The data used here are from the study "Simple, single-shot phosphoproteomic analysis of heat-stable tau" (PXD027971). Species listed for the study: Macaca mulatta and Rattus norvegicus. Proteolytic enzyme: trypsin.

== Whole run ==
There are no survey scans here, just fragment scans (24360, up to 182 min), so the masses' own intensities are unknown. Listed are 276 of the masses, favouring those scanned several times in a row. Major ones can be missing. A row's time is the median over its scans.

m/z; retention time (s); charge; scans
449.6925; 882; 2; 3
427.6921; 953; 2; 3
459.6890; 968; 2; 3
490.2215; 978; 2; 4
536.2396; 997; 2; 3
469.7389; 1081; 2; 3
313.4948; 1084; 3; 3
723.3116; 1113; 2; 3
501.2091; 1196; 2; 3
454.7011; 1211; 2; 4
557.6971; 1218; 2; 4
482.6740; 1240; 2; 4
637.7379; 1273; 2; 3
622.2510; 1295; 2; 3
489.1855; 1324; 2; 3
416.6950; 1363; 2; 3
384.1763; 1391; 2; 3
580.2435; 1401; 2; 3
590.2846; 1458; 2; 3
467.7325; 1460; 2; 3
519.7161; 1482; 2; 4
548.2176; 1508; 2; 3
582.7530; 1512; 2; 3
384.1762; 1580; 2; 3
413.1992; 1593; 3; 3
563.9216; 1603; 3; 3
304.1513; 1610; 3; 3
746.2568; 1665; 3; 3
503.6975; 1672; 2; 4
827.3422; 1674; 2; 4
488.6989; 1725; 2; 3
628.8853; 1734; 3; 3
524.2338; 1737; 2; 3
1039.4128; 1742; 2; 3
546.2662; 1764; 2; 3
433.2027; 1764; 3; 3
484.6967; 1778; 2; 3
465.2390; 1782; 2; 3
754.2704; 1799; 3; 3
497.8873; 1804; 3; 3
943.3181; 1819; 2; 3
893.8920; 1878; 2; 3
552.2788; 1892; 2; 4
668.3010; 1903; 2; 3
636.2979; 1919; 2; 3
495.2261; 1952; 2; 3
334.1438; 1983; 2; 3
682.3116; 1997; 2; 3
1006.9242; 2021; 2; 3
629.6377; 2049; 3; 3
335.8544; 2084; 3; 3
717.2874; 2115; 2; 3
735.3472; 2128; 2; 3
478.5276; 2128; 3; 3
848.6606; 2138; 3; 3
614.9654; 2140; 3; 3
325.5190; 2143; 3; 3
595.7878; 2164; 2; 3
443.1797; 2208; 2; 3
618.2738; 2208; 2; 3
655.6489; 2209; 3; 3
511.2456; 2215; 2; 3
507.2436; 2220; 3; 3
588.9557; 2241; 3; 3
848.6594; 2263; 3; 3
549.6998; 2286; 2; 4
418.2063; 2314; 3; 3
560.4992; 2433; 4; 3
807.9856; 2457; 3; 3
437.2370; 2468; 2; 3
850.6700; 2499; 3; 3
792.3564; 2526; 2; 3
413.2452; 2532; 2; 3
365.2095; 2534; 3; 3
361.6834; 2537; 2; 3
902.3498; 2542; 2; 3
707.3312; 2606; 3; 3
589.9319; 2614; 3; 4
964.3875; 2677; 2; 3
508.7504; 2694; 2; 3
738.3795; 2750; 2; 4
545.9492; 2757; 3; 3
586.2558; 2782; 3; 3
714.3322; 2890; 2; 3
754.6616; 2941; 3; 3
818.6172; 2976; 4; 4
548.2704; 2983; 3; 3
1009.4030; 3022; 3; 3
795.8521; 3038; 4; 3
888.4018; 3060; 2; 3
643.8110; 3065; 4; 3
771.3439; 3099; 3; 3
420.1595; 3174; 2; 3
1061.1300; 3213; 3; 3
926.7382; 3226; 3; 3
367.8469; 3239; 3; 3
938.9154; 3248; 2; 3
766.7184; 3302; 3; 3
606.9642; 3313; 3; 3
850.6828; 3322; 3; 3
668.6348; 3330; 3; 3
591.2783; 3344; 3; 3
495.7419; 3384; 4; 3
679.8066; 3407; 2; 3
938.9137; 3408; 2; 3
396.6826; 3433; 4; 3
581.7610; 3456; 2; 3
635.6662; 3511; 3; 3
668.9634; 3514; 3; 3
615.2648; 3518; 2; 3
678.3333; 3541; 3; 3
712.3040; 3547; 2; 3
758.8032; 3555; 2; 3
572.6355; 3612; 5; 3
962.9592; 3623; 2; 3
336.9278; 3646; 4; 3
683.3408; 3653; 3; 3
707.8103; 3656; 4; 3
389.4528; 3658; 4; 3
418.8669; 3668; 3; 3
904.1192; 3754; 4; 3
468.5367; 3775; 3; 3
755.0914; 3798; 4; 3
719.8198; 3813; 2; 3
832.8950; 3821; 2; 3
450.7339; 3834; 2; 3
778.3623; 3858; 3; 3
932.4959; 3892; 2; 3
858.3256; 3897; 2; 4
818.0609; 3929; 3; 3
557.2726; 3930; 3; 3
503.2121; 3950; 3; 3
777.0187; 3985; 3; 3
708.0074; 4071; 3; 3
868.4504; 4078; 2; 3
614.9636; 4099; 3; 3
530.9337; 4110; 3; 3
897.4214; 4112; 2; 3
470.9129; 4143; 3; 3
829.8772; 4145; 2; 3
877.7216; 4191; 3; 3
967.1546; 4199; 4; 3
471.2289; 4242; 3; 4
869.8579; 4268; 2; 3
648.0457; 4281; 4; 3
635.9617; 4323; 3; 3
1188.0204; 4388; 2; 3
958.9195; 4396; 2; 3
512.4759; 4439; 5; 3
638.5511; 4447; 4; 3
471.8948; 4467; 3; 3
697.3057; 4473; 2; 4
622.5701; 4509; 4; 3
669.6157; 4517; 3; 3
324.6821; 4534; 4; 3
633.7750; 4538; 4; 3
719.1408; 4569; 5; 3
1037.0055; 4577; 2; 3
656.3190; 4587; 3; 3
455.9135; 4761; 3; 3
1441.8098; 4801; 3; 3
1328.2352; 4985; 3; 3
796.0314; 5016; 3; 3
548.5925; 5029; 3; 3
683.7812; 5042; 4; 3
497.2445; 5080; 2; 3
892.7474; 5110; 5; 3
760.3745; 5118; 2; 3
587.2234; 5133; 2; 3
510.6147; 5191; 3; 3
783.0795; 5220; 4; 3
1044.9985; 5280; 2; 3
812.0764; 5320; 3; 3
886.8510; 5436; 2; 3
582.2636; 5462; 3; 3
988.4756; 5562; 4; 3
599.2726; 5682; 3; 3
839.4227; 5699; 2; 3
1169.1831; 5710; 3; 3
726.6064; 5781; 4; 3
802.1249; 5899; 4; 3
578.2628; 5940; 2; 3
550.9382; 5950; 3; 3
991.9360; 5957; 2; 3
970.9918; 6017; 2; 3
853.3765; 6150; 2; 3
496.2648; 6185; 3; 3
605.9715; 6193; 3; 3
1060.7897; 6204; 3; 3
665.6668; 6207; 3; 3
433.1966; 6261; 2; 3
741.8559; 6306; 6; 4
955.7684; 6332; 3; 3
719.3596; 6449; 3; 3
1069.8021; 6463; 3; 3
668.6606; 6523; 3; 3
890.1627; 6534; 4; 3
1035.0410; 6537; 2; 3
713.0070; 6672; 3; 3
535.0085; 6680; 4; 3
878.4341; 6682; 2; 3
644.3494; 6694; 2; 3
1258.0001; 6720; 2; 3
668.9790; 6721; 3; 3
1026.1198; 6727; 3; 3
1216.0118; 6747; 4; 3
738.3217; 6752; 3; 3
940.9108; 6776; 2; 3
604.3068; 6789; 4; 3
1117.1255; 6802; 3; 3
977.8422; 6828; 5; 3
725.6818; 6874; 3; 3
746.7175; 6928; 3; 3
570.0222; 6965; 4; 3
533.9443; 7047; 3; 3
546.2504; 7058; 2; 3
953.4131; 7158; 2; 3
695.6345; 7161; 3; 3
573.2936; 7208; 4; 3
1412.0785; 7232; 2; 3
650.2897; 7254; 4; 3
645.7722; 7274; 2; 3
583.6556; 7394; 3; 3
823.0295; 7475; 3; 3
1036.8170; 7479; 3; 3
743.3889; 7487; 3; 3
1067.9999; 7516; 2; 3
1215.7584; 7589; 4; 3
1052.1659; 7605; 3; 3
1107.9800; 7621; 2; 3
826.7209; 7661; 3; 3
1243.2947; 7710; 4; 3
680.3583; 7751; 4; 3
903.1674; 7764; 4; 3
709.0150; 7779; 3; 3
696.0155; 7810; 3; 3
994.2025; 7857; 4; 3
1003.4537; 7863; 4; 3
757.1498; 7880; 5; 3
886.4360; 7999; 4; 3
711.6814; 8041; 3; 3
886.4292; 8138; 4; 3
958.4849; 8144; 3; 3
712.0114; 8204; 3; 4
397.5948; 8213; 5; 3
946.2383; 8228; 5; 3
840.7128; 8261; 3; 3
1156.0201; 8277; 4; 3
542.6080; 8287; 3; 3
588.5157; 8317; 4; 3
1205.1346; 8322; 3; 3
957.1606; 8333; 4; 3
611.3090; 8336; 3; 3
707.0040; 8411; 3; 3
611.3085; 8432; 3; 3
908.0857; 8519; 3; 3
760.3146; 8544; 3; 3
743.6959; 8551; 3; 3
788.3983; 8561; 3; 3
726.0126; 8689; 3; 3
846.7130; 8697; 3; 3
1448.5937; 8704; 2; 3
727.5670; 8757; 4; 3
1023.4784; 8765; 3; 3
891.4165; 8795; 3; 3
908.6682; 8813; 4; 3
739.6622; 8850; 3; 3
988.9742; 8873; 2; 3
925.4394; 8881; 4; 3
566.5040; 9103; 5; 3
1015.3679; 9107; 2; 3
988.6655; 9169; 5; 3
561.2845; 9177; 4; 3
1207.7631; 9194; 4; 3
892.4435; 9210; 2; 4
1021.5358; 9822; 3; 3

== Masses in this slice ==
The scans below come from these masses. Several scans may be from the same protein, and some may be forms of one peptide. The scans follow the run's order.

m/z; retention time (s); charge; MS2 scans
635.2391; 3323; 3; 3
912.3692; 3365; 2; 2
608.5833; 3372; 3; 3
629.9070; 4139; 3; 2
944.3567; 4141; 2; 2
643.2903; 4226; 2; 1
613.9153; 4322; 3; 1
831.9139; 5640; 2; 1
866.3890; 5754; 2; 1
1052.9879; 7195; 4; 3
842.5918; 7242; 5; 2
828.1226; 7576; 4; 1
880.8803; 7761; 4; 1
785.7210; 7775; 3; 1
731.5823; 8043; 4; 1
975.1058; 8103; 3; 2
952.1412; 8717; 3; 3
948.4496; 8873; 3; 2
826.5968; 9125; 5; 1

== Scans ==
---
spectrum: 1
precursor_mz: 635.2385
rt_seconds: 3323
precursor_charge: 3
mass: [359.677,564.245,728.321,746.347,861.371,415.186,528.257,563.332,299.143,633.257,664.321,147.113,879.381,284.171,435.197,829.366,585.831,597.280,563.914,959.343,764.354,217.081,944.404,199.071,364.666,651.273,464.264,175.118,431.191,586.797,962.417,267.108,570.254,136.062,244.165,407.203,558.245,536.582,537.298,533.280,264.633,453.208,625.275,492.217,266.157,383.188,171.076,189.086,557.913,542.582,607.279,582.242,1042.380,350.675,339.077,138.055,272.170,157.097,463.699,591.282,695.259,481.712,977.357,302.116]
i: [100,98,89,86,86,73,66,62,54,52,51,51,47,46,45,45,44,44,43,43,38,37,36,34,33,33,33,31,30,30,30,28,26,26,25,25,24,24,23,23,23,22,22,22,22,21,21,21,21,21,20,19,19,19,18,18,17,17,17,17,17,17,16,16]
Leading candidate: ESVHES[Phospho]IDTMS[Phospho]PM[Oxidation]HK (confidence 0.98)
Annotated peaks: 147.113 is y1 | 189.086 is a2 | 199.071 is b2-H2O | 217.081 is b2 | 264.633 is y4++ | 267.108 is HE internal | 284.171 is y2 | 299.143 is y5-H3PO4++ | 364.666 is y6-H3PO4++ | 415.186 is y7-H3PO4++ | 435.197 is b4-H2O | 453.208 is b4 | 528.257 is y4 | 564.245 is b5-H2O | 582.242 is b5 | 597.280 is y5-H3PO4 | 651.273 is b6-H3PO4 | 695.259 is y5 | 728.321 is y6-H3PO4 | 764.354 is b7-H3PO4 | 829.366 is y7-H3PO4 | 879.381 is b8-H3PO4 | 944.404 is y8-H3PO4 | 959.343 is b8-H2O | 977.357 is b8 | 1042.380 is y8

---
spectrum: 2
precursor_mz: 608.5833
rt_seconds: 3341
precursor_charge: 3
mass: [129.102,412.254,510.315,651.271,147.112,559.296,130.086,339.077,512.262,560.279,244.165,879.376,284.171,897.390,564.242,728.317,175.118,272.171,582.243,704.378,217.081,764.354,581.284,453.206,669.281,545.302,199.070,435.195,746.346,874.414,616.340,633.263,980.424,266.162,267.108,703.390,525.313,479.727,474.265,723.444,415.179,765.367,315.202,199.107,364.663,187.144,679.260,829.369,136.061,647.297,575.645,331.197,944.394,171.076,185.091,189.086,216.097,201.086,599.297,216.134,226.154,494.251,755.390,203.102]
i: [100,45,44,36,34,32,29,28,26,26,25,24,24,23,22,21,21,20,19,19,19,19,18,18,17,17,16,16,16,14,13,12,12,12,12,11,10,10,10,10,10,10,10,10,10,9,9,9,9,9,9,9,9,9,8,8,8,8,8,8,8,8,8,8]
Relative to scan 1, this peptide measures about 79.97 Da lighter. Shared peaks include scan 1's b2, b4, y1 and y2. Shifted by that mass: that scan's b8 to 897.390.
Leading candidate: ESVHESIDTM[Oxidation]S[Phospho]PMHK (confidence 0.99)
Annotated peaks: 129.102 is y1-H2O | 130.086 is y1-NH3 | 147.112 is y1 | 189.086 is a2 | 199.070 is b2-H2O | 217.081 is b2 | 266.162 is y2-H2O | 284.171 is y2 | 364.663 is y6-H3PO4++ | 435.195 is b4-H2O | 453.206 is b4 | 494.251 is y4-H2O | 512.262 is y4 | 564.242 is b5-H2O | 581.284 is y5-H3PO4 | 651.271 is b6-H2O | 669.281 is b6 | 679.260 is y5 | 728.317 is y6-H3PO4 | 764.354 is b7-H2O | 829.369 is y7-H3PO4 | 879.376 is b8-H2O | 897.390 is b8 | 944.394 is y8-H3PO4 | 980.424 is b9-H2O

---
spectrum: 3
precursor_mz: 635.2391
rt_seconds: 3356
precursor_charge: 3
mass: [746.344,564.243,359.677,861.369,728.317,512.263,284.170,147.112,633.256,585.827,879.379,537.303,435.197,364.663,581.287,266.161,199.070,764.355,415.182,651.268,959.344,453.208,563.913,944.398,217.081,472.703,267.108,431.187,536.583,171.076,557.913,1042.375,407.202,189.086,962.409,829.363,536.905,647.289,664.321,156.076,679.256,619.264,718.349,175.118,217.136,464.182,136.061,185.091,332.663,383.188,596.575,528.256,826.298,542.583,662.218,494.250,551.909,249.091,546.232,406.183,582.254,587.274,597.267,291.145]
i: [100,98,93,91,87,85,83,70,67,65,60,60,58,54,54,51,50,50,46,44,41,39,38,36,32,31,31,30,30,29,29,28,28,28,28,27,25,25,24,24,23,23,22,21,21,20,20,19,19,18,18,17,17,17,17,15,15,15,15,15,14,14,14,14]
The same precursor as scan 1. A modification may sit on another residue here, which would move the fragments between the two sites. Recurring here: scan 1's b2, b4, b5, y1, y2 and y8.
Leading candidate: ESVHES[Phospho]IDTM[Oxidation]S[Phospho]PMHK (confidence 0.85); ES[Phospho]VHESIDTM[Oxidation]S[Phospho]PMHK (confidence 0.10)
The fragments leave the site open.
Annotated peaks (first sequence): 147.112 is y1 | 189.086 is a2 | 199.070 is b2-H2O | 217.081 is b2 | 249.091 is TM[Oxidation] internal | 266.161 is y2-H2O | 267.108 is HE internal | 284.170 is y2 | 291.145 is y5-H3PO4++ | 364.663 is y6-H3PO4++ | 415.182 is y7-H3PO4++ | 435.197 is b4-H2O | 453.208 is b4 | 464.182 is y7++ | 472.703 is y8-H3PO4++ | 494.250 is y4-H2O | 512.263 is y4 | 564.243 is b5-H2O | 581.287 is y5-H3PO4 | 582.254 is b5 | 651.268 is b6-H3PO4 | 679.256 is y5 | 728.317 is y6-H3PO4 | 764.355 is b7-H3PO4 | 826.298 is y6 | 829.363 is y7-H3PO4 | 879.379 is b8-H3PO4 | 944.398 is y8-H3PO4 | 959.344 is b8-H2O | 1042.375 is y8

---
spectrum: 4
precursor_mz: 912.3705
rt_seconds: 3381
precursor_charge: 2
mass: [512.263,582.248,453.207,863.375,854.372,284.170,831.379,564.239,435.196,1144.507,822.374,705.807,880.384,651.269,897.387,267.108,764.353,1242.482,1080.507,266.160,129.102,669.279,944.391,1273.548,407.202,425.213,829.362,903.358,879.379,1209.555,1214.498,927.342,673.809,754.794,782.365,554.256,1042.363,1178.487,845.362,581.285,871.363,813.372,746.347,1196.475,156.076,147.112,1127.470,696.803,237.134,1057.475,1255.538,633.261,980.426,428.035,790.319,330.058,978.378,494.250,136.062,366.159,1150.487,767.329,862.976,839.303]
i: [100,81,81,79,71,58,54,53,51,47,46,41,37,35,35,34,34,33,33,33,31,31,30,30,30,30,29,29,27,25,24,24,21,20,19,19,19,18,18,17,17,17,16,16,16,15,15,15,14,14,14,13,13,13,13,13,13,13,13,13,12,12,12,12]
The same neutral mass as scan 2, at another charge. Recurring here: scan 2's b4, b6, b8, y1, y2 and y4.
Leading candidate: ESVHESIDTM[Oxidation]S[Phospho]PMHK (confidence 0.99)
Annotated peaks: 129.102 is y1-H2O | 147.112 is y1 | 237.134 is VH internal | 266.160 is y2-H2O | 267.108 is HE internal | 284.170 is y2 | 366.159 is PMH internal | 425.213 is a4 | 435.196 is b4-H2O | 453.207 is b4 | 494.250 is y4-H2O | 512.263 is y4 | 554.256 is a5 | 564.239 is b5-H2O | 581.285 is y5-H3PO4 | 582.248 is b5 | 651.269 is b6-H2O | 669.279 is b6 | 705.807 is y12-H3PO4++ | 754.794 is y12++ | 764.353 is b7-H2O | 782.365 is b7 | 790.319 is b14-H3PO4++ | 829.362 is y7-H3PO4 | 863.375 is prec-H3PO4++ | 879.379 is b8-H2O | 897.387 is b8 | 903.358 is prec-H2O++ | 927.342 is y7 | 944.391 is y8-H3PO4 | 980.426 is b9-H2O | 1042.363 is y8 | 1057.475 is y9-H3PO4 | 1127.470 is b10-H2O | 1144.507 is y10-H3PO4 | 1178.487 is y10-CH4SO | 1214.498 is b11-H3PO4 | 1242.482 is y10 | 1273.548 is y11-H3PO4

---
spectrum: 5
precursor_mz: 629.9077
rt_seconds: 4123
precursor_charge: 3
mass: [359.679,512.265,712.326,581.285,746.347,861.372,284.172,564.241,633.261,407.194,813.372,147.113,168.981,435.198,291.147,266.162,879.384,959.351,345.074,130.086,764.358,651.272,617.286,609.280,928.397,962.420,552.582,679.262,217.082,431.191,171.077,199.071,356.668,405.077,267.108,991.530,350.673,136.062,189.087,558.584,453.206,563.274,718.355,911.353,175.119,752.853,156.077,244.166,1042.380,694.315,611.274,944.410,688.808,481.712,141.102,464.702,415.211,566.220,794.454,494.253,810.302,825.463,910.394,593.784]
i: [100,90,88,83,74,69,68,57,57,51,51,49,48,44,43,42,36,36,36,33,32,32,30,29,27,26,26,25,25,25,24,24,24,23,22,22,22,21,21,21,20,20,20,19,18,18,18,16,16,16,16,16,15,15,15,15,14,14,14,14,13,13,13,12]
Against scan 1, this peptide measures about 15.99 Da lighter. The peaks in common include that scan's b2, b4, y1 and y2. Shifted by that mass: scan 1's y4 to 512.265, y5 to 679.262.
Leading candidate: ESVHES[Phospho]IDTMS[Phospho]PMHK (confidence 0.95)
Annotated peaks: 130.086 is y1-NH3 | 147.113 is y1 | 189.087 is a2 | 199.071 is b2-H2O | 217.082 is b2 | 266.162 is y2-H2O | 267.108 is HE internal | 284.172 is y2 | 291.147 is y5-H3PO4++ | 356.668 is y6-H3PO4++ | 407.194 is y7-H3PO4++ | 415.211 is y3 | 435.198 is b4-H2O | 453.206 is b4 | 464.702 is y8-H3PO4++ | 494.253 is y4-H2O | 512.265 is y4 | 564.241 is b5-H2O | 581.285 is y5-H3PO4 | 651.272 is b6-H3PO4 | 679.262 is y5 | 712.326 is y6-H3PO4 | 764.358 is b7-H3PO4 | 810.302 is y6 | 813.372 is y7-H3PO4 | 879.384 is b8-H3PO4 | 911.353 is y7 | 928.397 is y8-H3PO4 | 959.351 is b8-H2O

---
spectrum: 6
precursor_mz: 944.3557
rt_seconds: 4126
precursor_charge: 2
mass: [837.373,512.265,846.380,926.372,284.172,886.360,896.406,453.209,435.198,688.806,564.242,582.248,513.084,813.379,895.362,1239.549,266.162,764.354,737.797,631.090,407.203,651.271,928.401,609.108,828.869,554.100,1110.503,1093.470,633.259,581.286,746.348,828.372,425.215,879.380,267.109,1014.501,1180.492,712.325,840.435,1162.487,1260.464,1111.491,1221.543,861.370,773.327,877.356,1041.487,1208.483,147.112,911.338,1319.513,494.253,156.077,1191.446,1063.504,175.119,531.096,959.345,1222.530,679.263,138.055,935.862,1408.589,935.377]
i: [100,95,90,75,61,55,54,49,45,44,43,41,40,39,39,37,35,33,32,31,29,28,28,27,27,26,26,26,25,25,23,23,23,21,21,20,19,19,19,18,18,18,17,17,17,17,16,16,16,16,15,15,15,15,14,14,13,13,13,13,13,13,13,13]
The same neutral mass as scan 5, in a different charge state and at about the same time. Recurring here: scan 5's b4, y1, y2, y4 and y5.
Leading candidate: ESVHES[Phospho]IDTMS[Phospho]PMHK (confidence 0.99)
Annotated peaks: 147.112 is y1 | 266.162 is y2-H2O | 284.172 is y2 | 425.215 is a4 | 435.198 is b4-H2O | 453.209 is b4 | 494.253 is y4-H2O | 512.265 is y4 | 564.242 is b5-H2O | 581.286 is y5-H3PO4 | 582.248 is b5 | 651.271 is b6-H3PO4 | 679.263 is y5 | 712.325 is y6-H3PO4 | 737.797 is y12-H3PO4++ | 764.354 is b7-H3PO4 | 813.379 is y7-H3PO4 | 879.380 is b8-H3PO4 | 895.362 is prec-H3PO4++ | 928.401 is y8-H3PO4 | 959.345 is b8-H2O | 1041.487 is y9-H3PO4 | 1191.446 is b10-H2O | 1208.483 is y10-H3PO4

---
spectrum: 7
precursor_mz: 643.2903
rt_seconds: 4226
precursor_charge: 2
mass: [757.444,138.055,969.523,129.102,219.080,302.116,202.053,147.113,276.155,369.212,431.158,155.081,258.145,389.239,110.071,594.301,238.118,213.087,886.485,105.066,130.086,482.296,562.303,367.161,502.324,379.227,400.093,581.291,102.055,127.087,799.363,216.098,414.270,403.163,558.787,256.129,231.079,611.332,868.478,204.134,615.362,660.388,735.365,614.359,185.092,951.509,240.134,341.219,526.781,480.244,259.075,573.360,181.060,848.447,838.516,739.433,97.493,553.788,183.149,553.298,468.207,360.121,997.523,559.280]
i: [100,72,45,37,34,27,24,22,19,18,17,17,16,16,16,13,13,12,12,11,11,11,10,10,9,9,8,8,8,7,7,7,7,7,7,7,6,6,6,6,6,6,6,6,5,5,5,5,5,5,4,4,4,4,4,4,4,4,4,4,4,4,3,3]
Leading candidate: AM[Oxidation]T[Phospho]EPSALIEK (confidence 0.99)
Annotated peaks: 102.055 is imm(E) | 129.102 is y1-H2O | 130.086 is y1-NH3 | 147.113 is y1 | 155.081 is b2-CH4SO | 185.092 is PS internal | 219.080 is b2 | 238.118 is PSA-H2O internal | 256.129 is PSA internal | 258.145 is y2-H2O | 276.155 is y2 | 302.116 is b3-H3PO4 | 369.212 is PSAL internal | 379.227 is y7++ | 389.239 is y3 | 400.093 is b3 | 431.158 is b4-H3PO4 | 482.296 is PSALI internal | 502.324 is y4 | 558.787 is y10-H3PO4++ | 573.360 is y5 | 594.301 is prec-H3PO4++ | 660.388 is y6 | 739.433 is y7-H2O | 757.444 is y7 | 799.363 is b8-H3PO4 | 868.478 is y8-H2O | 886.485 is y8 | 969.523 is y9-H3PO4

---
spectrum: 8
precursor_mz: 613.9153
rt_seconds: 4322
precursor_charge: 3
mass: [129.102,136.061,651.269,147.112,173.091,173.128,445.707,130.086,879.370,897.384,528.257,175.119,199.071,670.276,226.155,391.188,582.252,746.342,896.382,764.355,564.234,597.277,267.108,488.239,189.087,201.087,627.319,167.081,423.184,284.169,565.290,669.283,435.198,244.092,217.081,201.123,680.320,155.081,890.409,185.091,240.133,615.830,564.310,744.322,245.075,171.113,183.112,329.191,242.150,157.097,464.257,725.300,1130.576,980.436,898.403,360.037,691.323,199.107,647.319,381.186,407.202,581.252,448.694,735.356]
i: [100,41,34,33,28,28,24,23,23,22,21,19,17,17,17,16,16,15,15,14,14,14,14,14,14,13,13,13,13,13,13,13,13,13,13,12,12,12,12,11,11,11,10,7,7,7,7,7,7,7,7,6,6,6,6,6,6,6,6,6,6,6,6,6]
Against scan 2, this peptide measures about 16.00 Da heavier. Recurring here: that scan's b2, b6, b8, y1 and y2. Shifted by that mass: scan 2's y4 to 528.257.
Leading candidate: ESVHESIDTM[Oxidation]S[Phospho]PM[Oxidation]HK (confidence 0.99)
Annotated peaks: 129.102 is y1-H2O | 130.086 is y1-NH3 | 147.112 is y1 | 189.087 is a2 | 199.071 is b2-H2O | 217.081 is b2 | 284.169 is y2 | 423.184 is y7-H3PO4++ | 435.198 is b4-H2O | 464.257 is y4-CH4SO | 528.257 is y4 | 564.234 is b5-H2O | 581.252 is prec-H3PO4+++ | 582.252 is b5 | 597.277 is y5-H3PO4 | 651.269 is b6-H2O | 669.283 is b6 | 744.322 is y6-H3PO4 | 764.355 is b7-H2O | 879.370 is b8-H2O | 897.384 is b8 | 980.436 is b9-H2O

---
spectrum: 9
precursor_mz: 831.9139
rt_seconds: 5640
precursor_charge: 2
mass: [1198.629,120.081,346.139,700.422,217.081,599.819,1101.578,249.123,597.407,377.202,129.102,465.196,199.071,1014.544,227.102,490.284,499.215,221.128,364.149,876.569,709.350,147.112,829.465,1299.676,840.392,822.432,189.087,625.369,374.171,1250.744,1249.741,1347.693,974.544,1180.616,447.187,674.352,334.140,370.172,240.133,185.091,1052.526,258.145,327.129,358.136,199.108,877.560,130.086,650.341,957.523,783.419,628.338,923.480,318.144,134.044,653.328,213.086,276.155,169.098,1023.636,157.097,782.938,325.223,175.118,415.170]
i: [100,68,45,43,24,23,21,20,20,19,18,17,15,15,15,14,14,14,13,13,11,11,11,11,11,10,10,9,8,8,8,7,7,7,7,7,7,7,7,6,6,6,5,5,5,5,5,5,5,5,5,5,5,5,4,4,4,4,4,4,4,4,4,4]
Leading candidate: DTFTPSGQEPILTEK (confidence 0.99)
Annotated peaks: 120.081 is imm(F) | 129.102 is y1-H2O | 130.086 is y1-NH3 | 147.112 is y1 | 157.097 is PS-CO internal | 185.091 is PS internal | 189.087 is a2 | 199.071 is b2-H2O | 199.108 is TP internal | 217.081 is b2 | 221.128 is TF-CO internal | 227.102 is EP internal | 249.123 is TF internal | 258.145 is y2-H2O | 276.155 is y2 | 346.139 is b3-H2O | 364.149 is b3 | 370.172 is PSGQ internal | 377.202 is y3 | 447.187 is b4-H2O | 465.196 is b4 | 490.284 is y4 | 499.215 is PSGQE internal | 599.819 is y11++ | 650.341 is y12++ | 700.422 is y6 | 829.465 is y7 | 957.523 is y8 | 1014.544 is y9 | 1101.578 is y10 | 1180.616 is y11-H2O | 1198.629 is y11 | 1299.676 is y12

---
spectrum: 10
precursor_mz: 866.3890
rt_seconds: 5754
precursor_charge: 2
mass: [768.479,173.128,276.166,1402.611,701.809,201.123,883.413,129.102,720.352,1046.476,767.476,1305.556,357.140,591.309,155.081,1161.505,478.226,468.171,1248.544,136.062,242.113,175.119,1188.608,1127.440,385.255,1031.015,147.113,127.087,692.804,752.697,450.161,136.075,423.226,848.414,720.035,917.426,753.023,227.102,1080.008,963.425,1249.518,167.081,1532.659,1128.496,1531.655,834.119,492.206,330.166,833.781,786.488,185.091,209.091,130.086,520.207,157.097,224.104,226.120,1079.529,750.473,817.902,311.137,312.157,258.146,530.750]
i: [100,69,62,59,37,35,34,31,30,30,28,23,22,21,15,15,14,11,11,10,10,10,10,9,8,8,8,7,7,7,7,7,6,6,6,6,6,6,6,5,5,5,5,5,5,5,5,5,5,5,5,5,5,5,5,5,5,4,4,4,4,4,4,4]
Leading candidate: SIEPGSDYYELSDTR (confidence 0.99)
Annotated peaks: 127.087 is PG-CO internal | 136.075 is imm(Y) | 155.081 is PG internal | 173.128 is a2 | 175.119 is y1 | 201.123 is b2 | 209.091 is EP-H2O internal | 224.104 is PGS-H2O internal | 227.102 is EP internal | 242.113 is PGS internal | 276.166 is y2 | 312.157 is b3-H2O | 330.166 is b3 | 357.140 is PGSD internal | 478.226 is y4 | 520.207 is PGSDY internal | 591.309 is y5 | 692.804 is y12-H2O++ | 701.809 is y12++ | 720.352 is y6 | 883.413 is y7 | 1046.476 is y8 | 1161.505 is y9 | 1248.544 is y10 | 1305.556 is y11 | 1402.611 is y12 | 1531.655 is y13 | 1532.659 is y13 isotope

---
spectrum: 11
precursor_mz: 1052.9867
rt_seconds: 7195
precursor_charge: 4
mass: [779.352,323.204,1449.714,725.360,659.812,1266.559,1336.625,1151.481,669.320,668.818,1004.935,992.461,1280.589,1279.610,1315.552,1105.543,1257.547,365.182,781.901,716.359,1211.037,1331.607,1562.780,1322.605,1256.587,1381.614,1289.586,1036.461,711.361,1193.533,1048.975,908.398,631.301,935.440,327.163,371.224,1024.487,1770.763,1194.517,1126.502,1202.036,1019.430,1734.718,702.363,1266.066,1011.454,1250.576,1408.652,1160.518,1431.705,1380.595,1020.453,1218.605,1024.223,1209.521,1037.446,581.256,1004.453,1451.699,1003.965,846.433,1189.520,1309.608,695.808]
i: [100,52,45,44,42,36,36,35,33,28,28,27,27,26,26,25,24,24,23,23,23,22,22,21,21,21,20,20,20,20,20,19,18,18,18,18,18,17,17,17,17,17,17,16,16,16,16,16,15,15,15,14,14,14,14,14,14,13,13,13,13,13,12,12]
Leading candidate: ESKPPKPADEEAGIIQTS[Phospho]TEHIFSEQKDQEPTTDMSK (confidence 0.40); ESKPPKPADEEAGIIQTST[Phospho]EHIFSEQKDQEPTTDMSK (confidence 0.30); ESKPPKPADEEAGIIQTSTEHIFS[Phospho]EQKDQEPTTDMSK (confidence 0.15)
The fragments leave the site open.
Annotated peaks (first sequence): 323.204 is KPP internal | 327.163 is b3-H2O | 365.182 is y3 | 581.256 is y5 | 631.301 is b12-H2O++ | 659.812 is b13-H2O++ | 668.818 is b13++ | 669.320 is b13++ isotope | 695.808 is y12-NH3++ | 716.359 is b14-H2O++ | 725.360 is b14++ | 779.352 is y7 | 781.901 is b15++ | 908.398 is y8 | 1019.430 is y9-NH3 | 1036.461 is y9 | 1151.481 is y10 | 1160.518 is y20-H3PO4++ | 1211.037 is y21-H3PO4++ | 1279.610 is b12 | 1315.552 is y22-NH3++ | 1331.607 is y35+++ | 1336.625 is b13 | 1380.595 is y23++ | 1431.705 is b14-H2O | 1449.714 is b14 | 1562.780 is b15 | 1770.763 is y15

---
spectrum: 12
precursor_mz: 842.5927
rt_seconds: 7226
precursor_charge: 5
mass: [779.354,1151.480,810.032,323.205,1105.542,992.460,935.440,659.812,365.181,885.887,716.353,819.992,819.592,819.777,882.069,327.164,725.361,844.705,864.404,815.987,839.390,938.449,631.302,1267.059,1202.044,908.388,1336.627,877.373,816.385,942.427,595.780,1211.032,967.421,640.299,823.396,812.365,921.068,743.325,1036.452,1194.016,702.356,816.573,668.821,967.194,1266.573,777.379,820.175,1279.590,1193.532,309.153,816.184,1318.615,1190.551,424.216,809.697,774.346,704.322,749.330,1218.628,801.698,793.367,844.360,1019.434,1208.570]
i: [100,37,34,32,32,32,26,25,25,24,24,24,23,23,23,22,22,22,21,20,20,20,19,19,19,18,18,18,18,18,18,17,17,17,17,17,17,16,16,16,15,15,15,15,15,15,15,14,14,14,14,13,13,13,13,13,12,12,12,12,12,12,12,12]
Leading candidate: ESKPPKPADEEAGIIQTS[Phospho]TEHIFSEQKDQEPTTDMSK (confidence 0.40); ESKPPKPADEEAGIIQT[Phospho]STEHIFSEQKDQEPTTDMSK (confidence 0.20); ESKPPKPADEEAGIIQTST[Phospho]EHIFSEQKDQEPTTDMSK (confidence 0.20)
The fragments leave the site open.
Annotated peaks (first sequence): 323.205 is KPP internal | 327.164 is b3-H2O | 365.181 is y3 | 424.216 is b4-H2O | 595.780 is b11-H2O++ | 631.302 is b12-H2O++ | 640.299 is y11++ | 659.812 is b13-H2O++ | 668.821 is b13++ | 704.322 is y12++ | 716.353 is b14-H2O++ | 725.361 is b14++ | 779.354 is y7 | 812.365 is y14++ | 877.373 is y15-NH3++ | 885.887 is y15++ | 908.388 is y8 | 942.427 is y16++ | 1019.434 is y9-NH3 | 1036.452 is y9 | 1151.480 is y10 | 1190.551 is b11-H2O | 1208.570 is b11 | 1211.032 is y21-H3PO4++ | 1279.590 is y11 | 1318.615 is b13-H2O | 1336.627 is b13

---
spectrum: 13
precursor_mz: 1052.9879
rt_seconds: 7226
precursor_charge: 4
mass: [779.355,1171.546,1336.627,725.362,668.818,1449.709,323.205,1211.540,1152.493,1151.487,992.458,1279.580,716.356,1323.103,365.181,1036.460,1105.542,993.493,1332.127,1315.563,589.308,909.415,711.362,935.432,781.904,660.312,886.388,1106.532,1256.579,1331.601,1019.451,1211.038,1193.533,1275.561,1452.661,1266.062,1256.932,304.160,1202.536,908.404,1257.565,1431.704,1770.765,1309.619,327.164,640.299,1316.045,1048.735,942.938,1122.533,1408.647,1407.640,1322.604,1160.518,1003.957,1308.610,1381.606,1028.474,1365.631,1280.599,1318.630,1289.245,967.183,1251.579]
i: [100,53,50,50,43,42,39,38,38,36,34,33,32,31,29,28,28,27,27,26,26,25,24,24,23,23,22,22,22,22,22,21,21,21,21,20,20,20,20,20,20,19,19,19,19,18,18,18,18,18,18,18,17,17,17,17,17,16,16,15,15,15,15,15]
Leading candidate: ESKPPKPADEEAGIIQTS[Phospho]TEHIFSEQKDQEPTTDMSK (confidence 0.45); ESKPPKPADEEAGIIQTST[Phospho]EHIFSEQKDQEPTTDMSK (confidence 0.25); ESKPPKPADEEAGIIQTSTEHIFS[Phospho]EQKDQEPTTDMSK (confidence 0.15)
The fragments leave the site open.
Annotated peaks (first sequence): 323.205 is KPP internal | 327.164 is b3-H2O | 365.181 is y3 | 640.299 is y11++ | 660.312 is b13-NH3++ | 668.818 is b13++ | 716.356 is b14-H2O++ | 725.362 is b14++ | 779.355 is y7 | 781.904 is b15++ | 908.404 is y8 | 1019.451 is y9-NH3 | 1028.474 is prec-H3PO4++++ | 1036.460 is y9 | 1048.735 is prec-NH3++++ | 1151.487 is y10 | 1152.493 is y10 isotope | 1160.518 is y20-H3PO4++ | 1211.038 is y21-H3PO4++ | 1211.540 is b22-NH3++ | 1256.579 is y33+++ | 1279.580 is y11 | 1315.563 is y22-NH3++ | 1318.630 is b13-H2O | 1331.601 is y35+++ | 1336.627 is b13 | 1407.640 is y12 | 1408.647 is y12 isotope | 1431.704 is b14-H2O | 1449.709 is b14 | 1770.765 is y15

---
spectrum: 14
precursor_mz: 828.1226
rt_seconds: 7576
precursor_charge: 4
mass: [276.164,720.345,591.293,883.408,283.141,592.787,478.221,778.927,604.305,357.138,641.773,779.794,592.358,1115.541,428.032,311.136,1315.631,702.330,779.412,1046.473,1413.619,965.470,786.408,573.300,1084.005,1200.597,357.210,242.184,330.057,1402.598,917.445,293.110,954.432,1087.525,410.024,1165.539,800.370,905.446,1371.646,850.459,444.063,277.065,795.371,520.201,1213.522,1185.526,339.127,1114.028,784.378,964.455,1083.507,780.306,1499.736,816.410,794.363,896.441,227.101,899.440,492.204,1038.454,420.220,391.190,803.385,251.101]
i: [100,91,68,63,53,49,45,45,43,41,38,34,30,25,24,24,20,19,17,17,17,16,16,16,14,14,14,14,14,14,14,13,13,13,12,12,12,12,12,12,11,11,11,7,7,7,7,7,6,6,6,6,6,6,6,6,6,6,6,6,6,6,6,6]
Relative to scan 10, the neutral mass is about 1577.70 Da heavier. Shared peaks include that scan's y2, y4, y6, y7, y8 and y12.
Leading candidate: YFETS[Phospho]ALKEEATKSIEPGSDYYELSDTR (confidence 0.50); YFET[Phospho]SALKEEATKSIEPGSDYYELSDTR (confidence 0.30); YFETSALKEEATKS[Phospho]IEPGSDYYELSDTR (confidence 0.05)
The fragments leave the site open.
Annotated peaks (first sequence): 276.164 is y2 | 283.141 is a2 | 311.136 is b2 | 357.138 is PGSD internal | 391.190 is y3 | 478.221 is y4 | 520.201 is PGSDY internal | 702.330 is y6-H2O | 720.345 is y6 | 784.378 is b14-H3PO4++ | 794.363 is b7-H3PO4 | 883.408 is y7 | 905.446 is b16-H3PO4++ | 954.432 is b16++ | 1046.473 is y8 | 1083.507 is b20-H3PO4++ | 1084.005 is b20-H3PO4++ isotope | 1402.598 is y12

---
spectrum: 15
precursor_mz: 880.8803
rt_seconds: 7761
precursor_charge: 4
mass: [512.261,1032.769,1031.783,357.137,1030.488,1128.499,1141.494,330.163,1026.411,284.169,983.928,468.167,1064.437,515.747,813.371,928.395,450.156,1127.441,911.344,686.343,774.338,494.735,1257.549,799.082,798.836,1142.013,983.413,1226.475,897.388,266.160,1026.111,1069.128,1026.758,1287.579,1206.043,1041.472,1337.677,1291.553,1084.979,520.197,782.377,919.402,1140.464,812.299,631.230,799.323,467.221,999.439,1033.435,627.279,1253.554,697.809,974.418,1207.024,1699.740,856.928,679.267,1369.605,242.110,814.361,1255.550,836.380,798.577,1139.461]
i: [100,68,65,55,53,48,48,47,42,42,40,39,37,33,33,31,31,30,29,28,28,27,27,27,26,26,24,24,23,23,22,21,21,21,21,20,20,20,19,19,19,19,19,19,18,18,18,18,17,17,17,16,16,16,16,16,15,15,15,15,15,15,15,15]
Relative to scan 5, the neutral mass is about 1632.79 Da heavier. The peaks in common include that scan's y2, y4 and y7.
Leading candidate: SIEPGSDYYELSDTRESVHESIDTMS[Phospho]PMHK (confidence 0.85)
Annotated peaks: 242.110 is PGS internal | 266.160 is y2-H2O | 284.169 is y2 | 330.163 is b3 | 357.137 is PGSD internal | 467.221 is HESI internal | 512.261 is y4 | 520.197 is PGSDY internal | 697.809 is y12-H3PO4++ | 798.577 is y27++++ | 813.371 is y7-H3PO4 | 911.344 is y7 | 928.395 is y8-H3PO4 | 1041.472 is y9-H3PO4 | 1064.437 is y27+++ | 1084.979 is y19-H3PO4++ | 1128.499 is y10-H3PO4 | 1139.461 is y9 | 1140.464 is y9 isotope | 1206.043 is y21-H3PO4++ | 1226.475 is y10 | 1257.549 is y11-H3PO4 | 1287.579 is y22-H3PO4++

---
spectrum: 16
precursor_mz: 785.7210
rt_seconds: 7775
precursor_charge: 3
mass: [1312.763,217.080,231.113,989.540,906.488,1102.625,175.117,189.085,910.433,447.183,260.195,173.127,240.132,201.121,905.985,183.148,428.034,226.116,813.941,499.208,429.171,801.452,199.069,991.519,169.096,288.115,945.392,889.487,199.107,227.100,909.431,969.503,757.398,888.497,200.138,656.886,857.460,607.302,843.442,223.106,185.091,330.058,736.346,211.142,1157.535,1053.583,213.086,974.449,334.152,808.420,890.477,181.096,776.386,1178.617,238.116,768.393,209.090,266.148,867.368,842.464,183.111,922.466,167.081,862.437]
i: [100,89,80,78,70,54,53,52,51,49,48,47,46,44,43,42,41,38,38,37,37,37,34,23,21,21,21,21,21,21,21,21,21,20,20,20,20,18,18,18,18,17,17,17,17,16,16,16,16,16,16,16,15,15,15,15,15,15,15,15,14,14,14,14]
Leading candidate: DTFT[Phospho]PSGQEPILTEKELELK (confidence 0.90)
Annotated peaks: 189.085 is a2 | 199.069 is b2-H2O | 217.080 is b2 | 260.195 is y2 | 447.183 is b4-H3PO4 | 499.208 is PSGQE internal | 656.886 is y11++ | 813.941 is y14++ | 857.460 is y15++ | 888.497 is y7 | 905.985 is y16++ | 906.488 is y16++ isotope | 945.392 is b9-H3PO4 | 989.540 is y8 | 1102.625 is y9 | 1312.763 is y11

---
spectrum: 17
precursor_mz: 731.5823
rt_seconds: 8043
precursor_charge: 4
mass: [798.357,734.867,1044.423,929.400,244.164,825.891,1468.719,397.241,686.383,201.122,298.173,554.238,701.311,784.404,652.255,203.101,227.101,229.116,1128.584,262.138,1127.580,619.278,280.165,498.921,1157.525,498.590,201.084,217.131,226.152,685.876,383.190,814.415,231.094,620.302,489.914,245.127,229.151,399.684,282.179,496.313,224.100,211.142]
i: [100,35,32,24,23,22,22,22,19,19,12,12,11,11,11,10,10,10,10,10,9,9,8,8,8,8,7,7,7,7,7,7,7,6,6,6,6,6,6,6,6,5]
Leading candidate: VDDKDKIEGVGAATS[Phospho]AELDMPFYEDK (confidence 0.60); VDDKDKIEGVGAAT[Phospho]SAELDMPFYEDK (confidence 0.25)
The fragments leave the site open.
Annotated peaks (first sequence): 201.084 is AE internal | 201.122 is LD-CO internal | 217.131 is PF-CO internal | 229.116 is LD internal | 245.127 is PF internal | 262.138 is y2 | 399.684 is y6++ | 554.238 is y4 | 652.255 is PFYED internal | 701.311 is y5 | 734.867 is b15-H3PO4++ | 798.357 is y6 | 814.415 is b7 | 929.400 is y7 | 1044.423 is y8 | 1157.525 is y9 | 1468.719 is b15-H3PO4

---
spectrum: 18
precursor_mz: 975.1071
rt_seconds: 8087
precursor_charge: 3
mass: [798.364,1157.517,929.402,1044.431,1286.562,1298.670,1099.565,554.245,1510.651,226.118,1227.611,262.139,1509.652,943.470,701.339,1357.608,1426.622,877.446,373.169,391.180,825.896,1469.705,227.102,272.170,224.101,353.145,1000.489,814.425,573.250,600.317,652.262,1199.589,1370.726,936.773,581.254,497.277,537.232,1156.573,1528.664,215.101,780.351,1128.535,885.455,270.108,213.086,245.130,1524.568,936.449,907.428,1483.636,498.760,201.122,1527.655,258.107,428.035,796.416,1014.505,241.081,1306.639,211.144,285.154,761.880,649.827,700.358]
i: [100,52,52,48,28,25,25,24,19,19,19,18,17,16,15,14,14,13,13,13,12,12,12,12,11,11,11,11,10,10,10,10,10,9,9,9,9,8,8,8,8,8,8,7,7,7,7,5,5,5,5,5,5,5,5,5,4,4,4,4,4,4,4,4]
Leading candidate: VDDKDKIEGVGAATS[Phospho]AELDMPFYEDK (confidence 0.95)
Annotated peaks: 215.101 is b2 | 245.130 is PF internal | 262.139 is y2 | 285.154 is GVGA internal | 373.169 is y3-H2O | 391.180 is y3 | 537.232 is PFYE internal | 554.245 is y4 | 573.250 is b5 | 649.827 is b13++ | 652.262 is PFYED internal | 700.358 is b14++ | 701.339 is b6 | 780.351 is y6-H2O | 796.416 is b7-H2O | 798.364 is y6 | 814.425 is b7 | 929.402 is y7 | 943.470 is b8 | 1000.489 is b9 | 1044.431 is y8 | 1099.565 is b10 | 1156.573 is b11 | 1157.517 is y9 | 1227.611 is b12 | 1286.562 is y10 | 1298.670 is b13 | 1357.608 is y11 | 1426.622 is y12-H3PO4 | 1524.568 is y12 | 1527.655 is y13-H3PO4 | 1528.664 is y13-H3PO4 isotope

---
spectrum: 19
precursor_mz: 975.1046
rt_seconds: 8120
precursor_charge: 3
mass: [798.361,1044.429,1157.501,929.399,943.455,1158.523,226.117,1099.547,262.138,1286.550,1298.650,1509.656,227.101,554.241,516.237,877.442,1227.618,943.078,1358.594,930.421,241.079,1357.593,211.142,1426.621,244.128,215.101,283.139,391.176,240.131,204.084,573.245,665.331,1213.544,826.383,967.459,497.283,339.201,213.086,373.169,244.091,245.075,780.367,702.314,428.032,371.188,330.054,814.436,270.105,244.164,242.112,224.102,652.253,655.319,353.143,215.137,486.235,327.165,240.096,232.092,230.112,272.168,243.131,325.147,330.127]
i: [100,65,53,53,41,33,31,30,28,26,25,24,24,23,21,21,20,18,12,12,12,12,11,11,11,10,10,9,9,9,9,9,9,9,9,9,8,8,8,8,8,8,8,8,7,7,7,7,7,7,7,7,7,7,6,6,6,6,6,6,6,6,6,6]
The same precursor as scan 18. Shared peaks include scan 18's y3, y4, y6, y7, y8, y9, y10 and y11.
Leading candidate: VDDKDKIEGVGAATS[Phospho]AELDMPFYEDK (confidence 0.85); VDDKDKIEGVGAAT[Phospho]SAELDMPFYEDK (confidence 0.15)
The fragments leave the site open.
Annotated peaks (first sequence): 215.101 is b2 | 215.137 is IE-CO internal | 243.131 is IE internal | 244.128 is y2-H2O | 245.075 is ED internal | 262.138 is y2 | 330.127 is b3 | 373.169 is y3-H2O | 391.176 is y3 | 554.241 is y4 | 573.245 is b5 | 652.253 is PFYED internal | 798.361 is y6 | 814.436 is b7 | 929.399 is y7 | 943.455 is b8 | 1044.429 is y8 | 1099.547 is b10 | 1157.501 is y9 | 1227.618 is b12 | 1286.550 is y10 | 1298.650 is b13 | 1357.593 is y11 | 1358.594 is y11 isotope | 1426.621 is y12-H3PO4

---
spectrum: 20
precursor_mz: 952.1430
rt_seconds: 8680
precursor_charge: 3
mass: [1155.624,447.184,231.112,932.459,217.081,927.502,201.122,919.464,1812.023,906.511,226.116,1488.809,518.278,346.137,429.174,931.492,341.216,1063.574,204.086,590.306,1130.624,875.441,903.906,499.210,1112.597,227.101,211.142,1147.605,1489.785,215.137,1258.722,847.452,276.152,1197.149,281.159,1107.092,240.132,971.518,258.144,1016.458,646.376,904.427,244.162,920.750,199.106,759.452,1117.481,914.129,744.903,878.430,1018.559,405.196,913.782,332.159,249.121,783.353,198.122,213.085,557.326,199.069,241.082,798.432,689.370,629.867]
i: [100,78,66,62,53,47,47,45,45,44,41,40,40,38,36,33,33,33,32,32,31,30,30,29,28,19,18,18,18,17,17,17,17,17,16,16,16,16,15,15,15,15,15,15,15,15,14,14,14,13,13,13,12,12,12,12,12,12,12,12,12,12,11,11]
Relative to scan 16, the neutral mass is about 499.27 Da heavier. Recurring here: that scan's b2. Moved by the same mass, divided by the ion's charge: that scan's y2 to 759.452 (y6 here), y8 to 1488.809 (y12 here), y11 to 1812.023 (y15 here), y11++ to 906.511 (y15++ here), y14++ to 1063.574 (y18++ here).
Leading candidate: DTFT[Phospho]PSGQEPILTEKELELKLEEK (confidence 0.98)
Annotated peaks: 199.069 is b2-H2O | 199.106 is EP-CO internal | 211.142 is PI internal | 215.137 is LT internal | 217.081 is b2 | 227.101 is EP internal | 231.112 is TF-H2O internal | 249.121 is TF internal | 258.144 is y2-H2O | 276.152 is y2 | 346.137 is b3-H2O | 405.196 is y3 | 447.184 is b4-H3PO4 | 499.210 is PSGQE internal | 518.278 is y4 | 629.867 is y10++ | 646.376 is y5 | 744.903 is y12++ | 759.452 is y6 | 878.430 is b16-H3PO4++ | 906.511 is y15++ | 919.464 is prec-H3PO4+++ | 1063.574 is y18++ | 1107.092 is y19++ | 1112.597 is y9-H2O | 1130.624 is y9 | 1155.624 is y20++ | 1197.149 is y21-H3PO4++ | 1258.722 is y10 | 1488.809 is y12 | 1812.023 is y15

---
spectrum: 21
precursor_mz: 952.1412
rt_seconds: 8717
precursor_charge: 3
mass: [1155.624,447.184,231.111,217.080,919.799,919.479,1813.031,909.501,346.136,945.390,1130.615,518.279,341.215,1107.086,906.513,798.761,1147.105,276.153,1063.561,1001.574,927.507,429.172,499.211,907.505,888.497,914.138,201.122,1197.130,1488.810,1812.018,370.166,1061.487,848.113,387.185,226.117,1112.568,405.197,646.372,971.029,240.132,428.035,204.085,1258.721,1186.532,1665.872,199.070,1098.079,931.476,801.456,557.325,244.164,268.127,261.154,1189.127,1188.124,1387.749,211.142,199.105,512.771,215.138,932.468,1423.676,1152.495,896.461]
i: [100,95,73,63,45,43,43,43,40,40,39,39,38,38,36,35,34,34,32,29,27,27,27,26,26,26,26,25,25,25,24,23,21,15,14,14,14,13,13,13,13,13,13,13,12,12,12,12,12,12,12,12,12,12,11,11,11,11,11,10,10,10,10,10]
The same precursor as scan 20. Shared peaks include scan 20's y9, y10, y12, y15, y15++, y18++, y19++ and y20++.
Leading candidate: DTFT[Phospho]PSGQEPILTEKELELKLEEK (confidence 0.98)
Annotated peaks: 199.070 is b2-H2O | 211.142 is PI internal | 215.138 is LT internal | 217.080 is b2 | 276.153 is y2 | 346.136 is b3-H2O | 370.166 is PSGQ internal | 387.185 is y3-H2O | 405.197 is y3 | 447.184 is b4-H3PO4 | 499.211 is PSGQE internal | 518.279 is y4 | 646.372 is y5 | 801.456 is y13++ | 888.497 is y7 | 906.513 is y15++ | 919.479 is prec-H3PO4+++ | 945.390 is b9-H3PO4 | 971.029 is y16++ | 1001.574 is y8 | 1063.561 is y18++ | 1098.079 is y19-H2O++ | 1107.086 is y19++ | 1130.615 is y9 | 1147.105 is y20-NH3++ | 1155.624 is y20++ | 1197.130 is y21-H3PO4++ | 1258.721 is y10 | 1387.749 is y11 | 1488.810 is y12 | 1812.018 is y15 | 1813.031 is y15 isotope

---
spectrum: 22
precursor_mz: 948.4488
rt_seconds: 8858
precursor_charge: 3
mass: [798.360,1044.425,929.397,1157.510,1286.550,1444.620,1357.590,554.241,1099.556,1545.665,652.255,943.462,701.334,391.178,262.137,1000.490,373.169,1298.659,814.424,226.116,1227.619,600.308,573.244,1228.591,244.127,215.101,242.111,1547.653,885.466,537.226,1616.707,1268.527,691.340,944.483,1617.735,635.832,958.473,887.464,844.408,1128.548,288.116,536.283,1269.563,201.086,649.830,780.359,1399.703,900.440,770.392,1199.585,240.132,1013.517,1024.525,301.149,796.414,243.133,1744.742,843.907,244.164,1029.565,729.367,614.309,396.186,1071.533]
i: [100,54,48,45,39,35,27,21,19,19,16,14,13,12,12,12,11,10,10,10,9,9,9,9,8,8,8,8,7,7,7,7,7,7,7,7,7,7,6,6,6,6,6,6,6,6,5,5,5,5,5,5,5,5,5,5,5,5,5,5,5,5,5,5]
Against scan 19, this peptide measures about 79.97 Da lighter. Shared peaks include scan 19's y3, y4, y6, y7, y8, y9, y10 and y11.
Leading candidate: VDDKDKIEGVGAATSAELDMPFYEDK (confidence 0.99)
Annotated peaks: 201.086 is AE internal | 215.101 is b2 | 243.133 is IE internal | 244.127 is y2-H2O | 262.137 is y2 | 288.116 is SAE internal | 301.149 is GAAT internal | 373.169 is y3-H2O | 391.178 is y3 | 537.226 is PFYE internal | 554.241 is y4 | 573.244 is b5 | 614.309 is b12++ | 649.830 is b13++ | 652.255 is PFYED internal | 691.340 is b14-H2O++ | 701.334 is b6 | 780.359 is y6-H2O | 796.414 is b7-H2O | 798.360 is y6 | 814.424 is b7 | 843.907 is b17++ | 844.408 is b17++ isotope | 900.440 is b18++ | 929.397 is y7 | 943.462 is b8 | 1000.490 is b9 | 1044.425 is y8 | 1099.556 is b10 | 1157.510 is y9 | 1227.619 is b12 | 1268.527 is y10-H2O | 1286.550 is y10 | 1298.659 is b13 | 1357.590 is y11 | 1399.703 is b14 | 1444.620 is y12 | 1545.665 is y13 | 1616.707 is y14 | 1744.742 is y16

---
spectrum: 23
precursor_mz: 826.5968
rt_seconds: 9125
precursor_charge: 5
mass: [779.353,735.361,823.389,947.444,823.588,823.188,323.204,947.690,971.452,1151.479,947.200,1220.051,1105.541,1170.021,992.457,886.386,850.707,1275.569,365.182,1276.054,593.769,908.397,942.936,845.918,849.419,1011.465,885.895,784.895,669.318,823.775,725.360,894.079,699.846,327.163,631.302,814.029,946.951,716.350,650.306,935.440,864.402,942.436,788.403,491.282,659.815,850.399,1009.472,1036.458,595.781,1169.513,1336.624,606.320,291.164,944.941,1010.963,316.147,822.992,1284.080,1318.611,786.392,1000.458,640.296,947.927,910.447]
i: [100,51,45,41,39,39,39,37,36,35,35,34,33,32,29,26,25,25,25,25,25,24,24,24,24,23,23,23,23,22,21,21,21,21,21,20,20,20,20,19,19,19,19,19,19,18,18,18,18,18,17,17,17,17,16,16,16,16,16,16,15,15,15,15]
Leading candidate: ESKPPKPADEEAGIIQTSTEHIFSEQKDQEPTTDMSK (confidence 0.90)
Annotated peaks: 323.204 is KPP internal | 327.163 is b3-H2O | 365.182 is y3 | 595.781 is b11-H2O++ | 606.320 is PPKPAD internal | 631.302 is b12-H2O++ | 640.296 is y11++ | 659.815 is b13-H2O++ | 716.350 is b14-H2O++ | 725.360 is b14++ | 779.353 is y7 | 822.992 is prec-H2O^5 | 823.188 is prec-NH3^5 | 823.389 is prec-NH3^5 isotope | 823.588 is prec-NH3^5 2nd isotope | 845.918 is b16++ | 885.895 is y15++ | 894.079 is y23+++ | 908.397 is y8 | 942.436 is y16++ | 942.936 is y16++ isotope | 1010.963 is y17++ | 1011.465 is y17++ isotope | 1036.458 is y9 | 1151.479 is y10 | 1169.513 is y20++ | 1170.021 is y20++ isotope | 1220.051 is y21++ | 1275.569 is y22-NH3++ | 1284.080 is y22++ | 1318.611 is b13-H2O | 1336.624 is b13

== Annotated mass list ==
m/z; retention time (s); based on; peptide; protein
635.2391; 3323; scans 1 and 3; ESVHES[Phospho]IDTMS[Phospho]PM[Oxidation]HK; Microtubule-associated protein (G7N8T0)
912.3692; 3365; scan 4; ESVHESIDTM[Oxidation]S[Phospho]PMHK; Microtubule-associated protein (G7N8T0)
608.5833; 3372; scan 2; ESVHESIDTM[Oxidation]S[Phospho]PMHK; Microtubule-associated protein (G7N8T0)
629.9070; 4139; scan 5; ESVHES[Phospho]IDTMS[Phospho]PMHK; Microtubule-associated protein (G7N8T0)
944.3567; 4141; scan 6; ESVHES[Phospho]IDTMS[Phospho]PMHK; Microtubule-associated protein (G7N8T0)
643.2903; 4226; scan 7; AM[Oxidation]T[Phospho]EPSALIEK; Microtubule-associated protein (G7N8T0)
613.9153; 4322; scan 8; ESVHESIDTM[Oxidation]S[Phospho]PM[Oxidation]HK; Microtubule-associated protein (G7N8T0)
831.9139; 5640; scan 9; DTFTPSGQEPILTEK; Microtubule-associated protein (G7N8T0)
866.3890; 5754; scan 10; SIEPGSDYYELSDTR; Microtubule-associated protein (G7N8T0)
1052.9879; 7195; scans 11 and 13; ESKPPKPADEEAGIIQTS[Phospho]TEHIFSEQKDQEPTTDMSK (site uncertain); Microtubule-associated protein (G7N8T0)
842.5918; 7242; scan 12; ESKPPKPADEEAGIIQTS[Phospho]TEHIFSEQKDQEPTTDMSK (site uncertain); Microtubule-associated protein (G7N8T0)
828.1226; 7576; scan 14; YFETS[Phospho]ALKEEATKSIEPGSDYYELSDTR (site uncertain); Microtubule-associated protein (G7N8T0)
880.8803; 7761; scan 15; SIEPGSDYYELSDTRESVHESIDTMS[Phospho]PMHK; Microtubule-associated protein (G7N8T0)
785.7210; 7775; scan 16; DTFT[Phospho]PSGQEPILTEKELELK; Microtubule-associated protein (G7N8T0)
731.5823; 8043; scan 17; VDDKDKIEGVGAATS[Phospho]AELDMPFYEDK (site uncertain); Microtubule-associated protein (G7N8T0)
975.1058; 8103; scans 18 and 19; VDDKDKIEGVGAATS[Phospho]AELDMPFYEDK; Microtubule-associated protein (G7N8T0)
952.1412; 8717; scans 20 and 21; DTFT[Phospho]PSGQEPILTEKELELKLEEK; Microtubule-associated protein (G7N8T0)
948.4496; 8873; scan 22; VDDKDKIEGVGAATSAELDMPFYEDK; Microtubule-associated protein (G7N8T0)
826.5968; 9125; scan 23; ESKPPKPADEEAGIIQTSTEHIFSEQKDQEPTTDMSK; Microtubule-associated protein (G7N8T0)

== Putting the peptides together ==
- Scans 1, 2, 3, 4, 5, 6, 7, 8, 9, 10, 11, 12, 13, 14, 15, 16, 17, 18, 19, 20, 21, 22 and 23: 10 peptides of Microtubule-associated protein (EGK_04746, G7N8T0). These scans cover residues 424-447, 459-495, 520-530, 541-566 and 572-614 of its 1827 residues.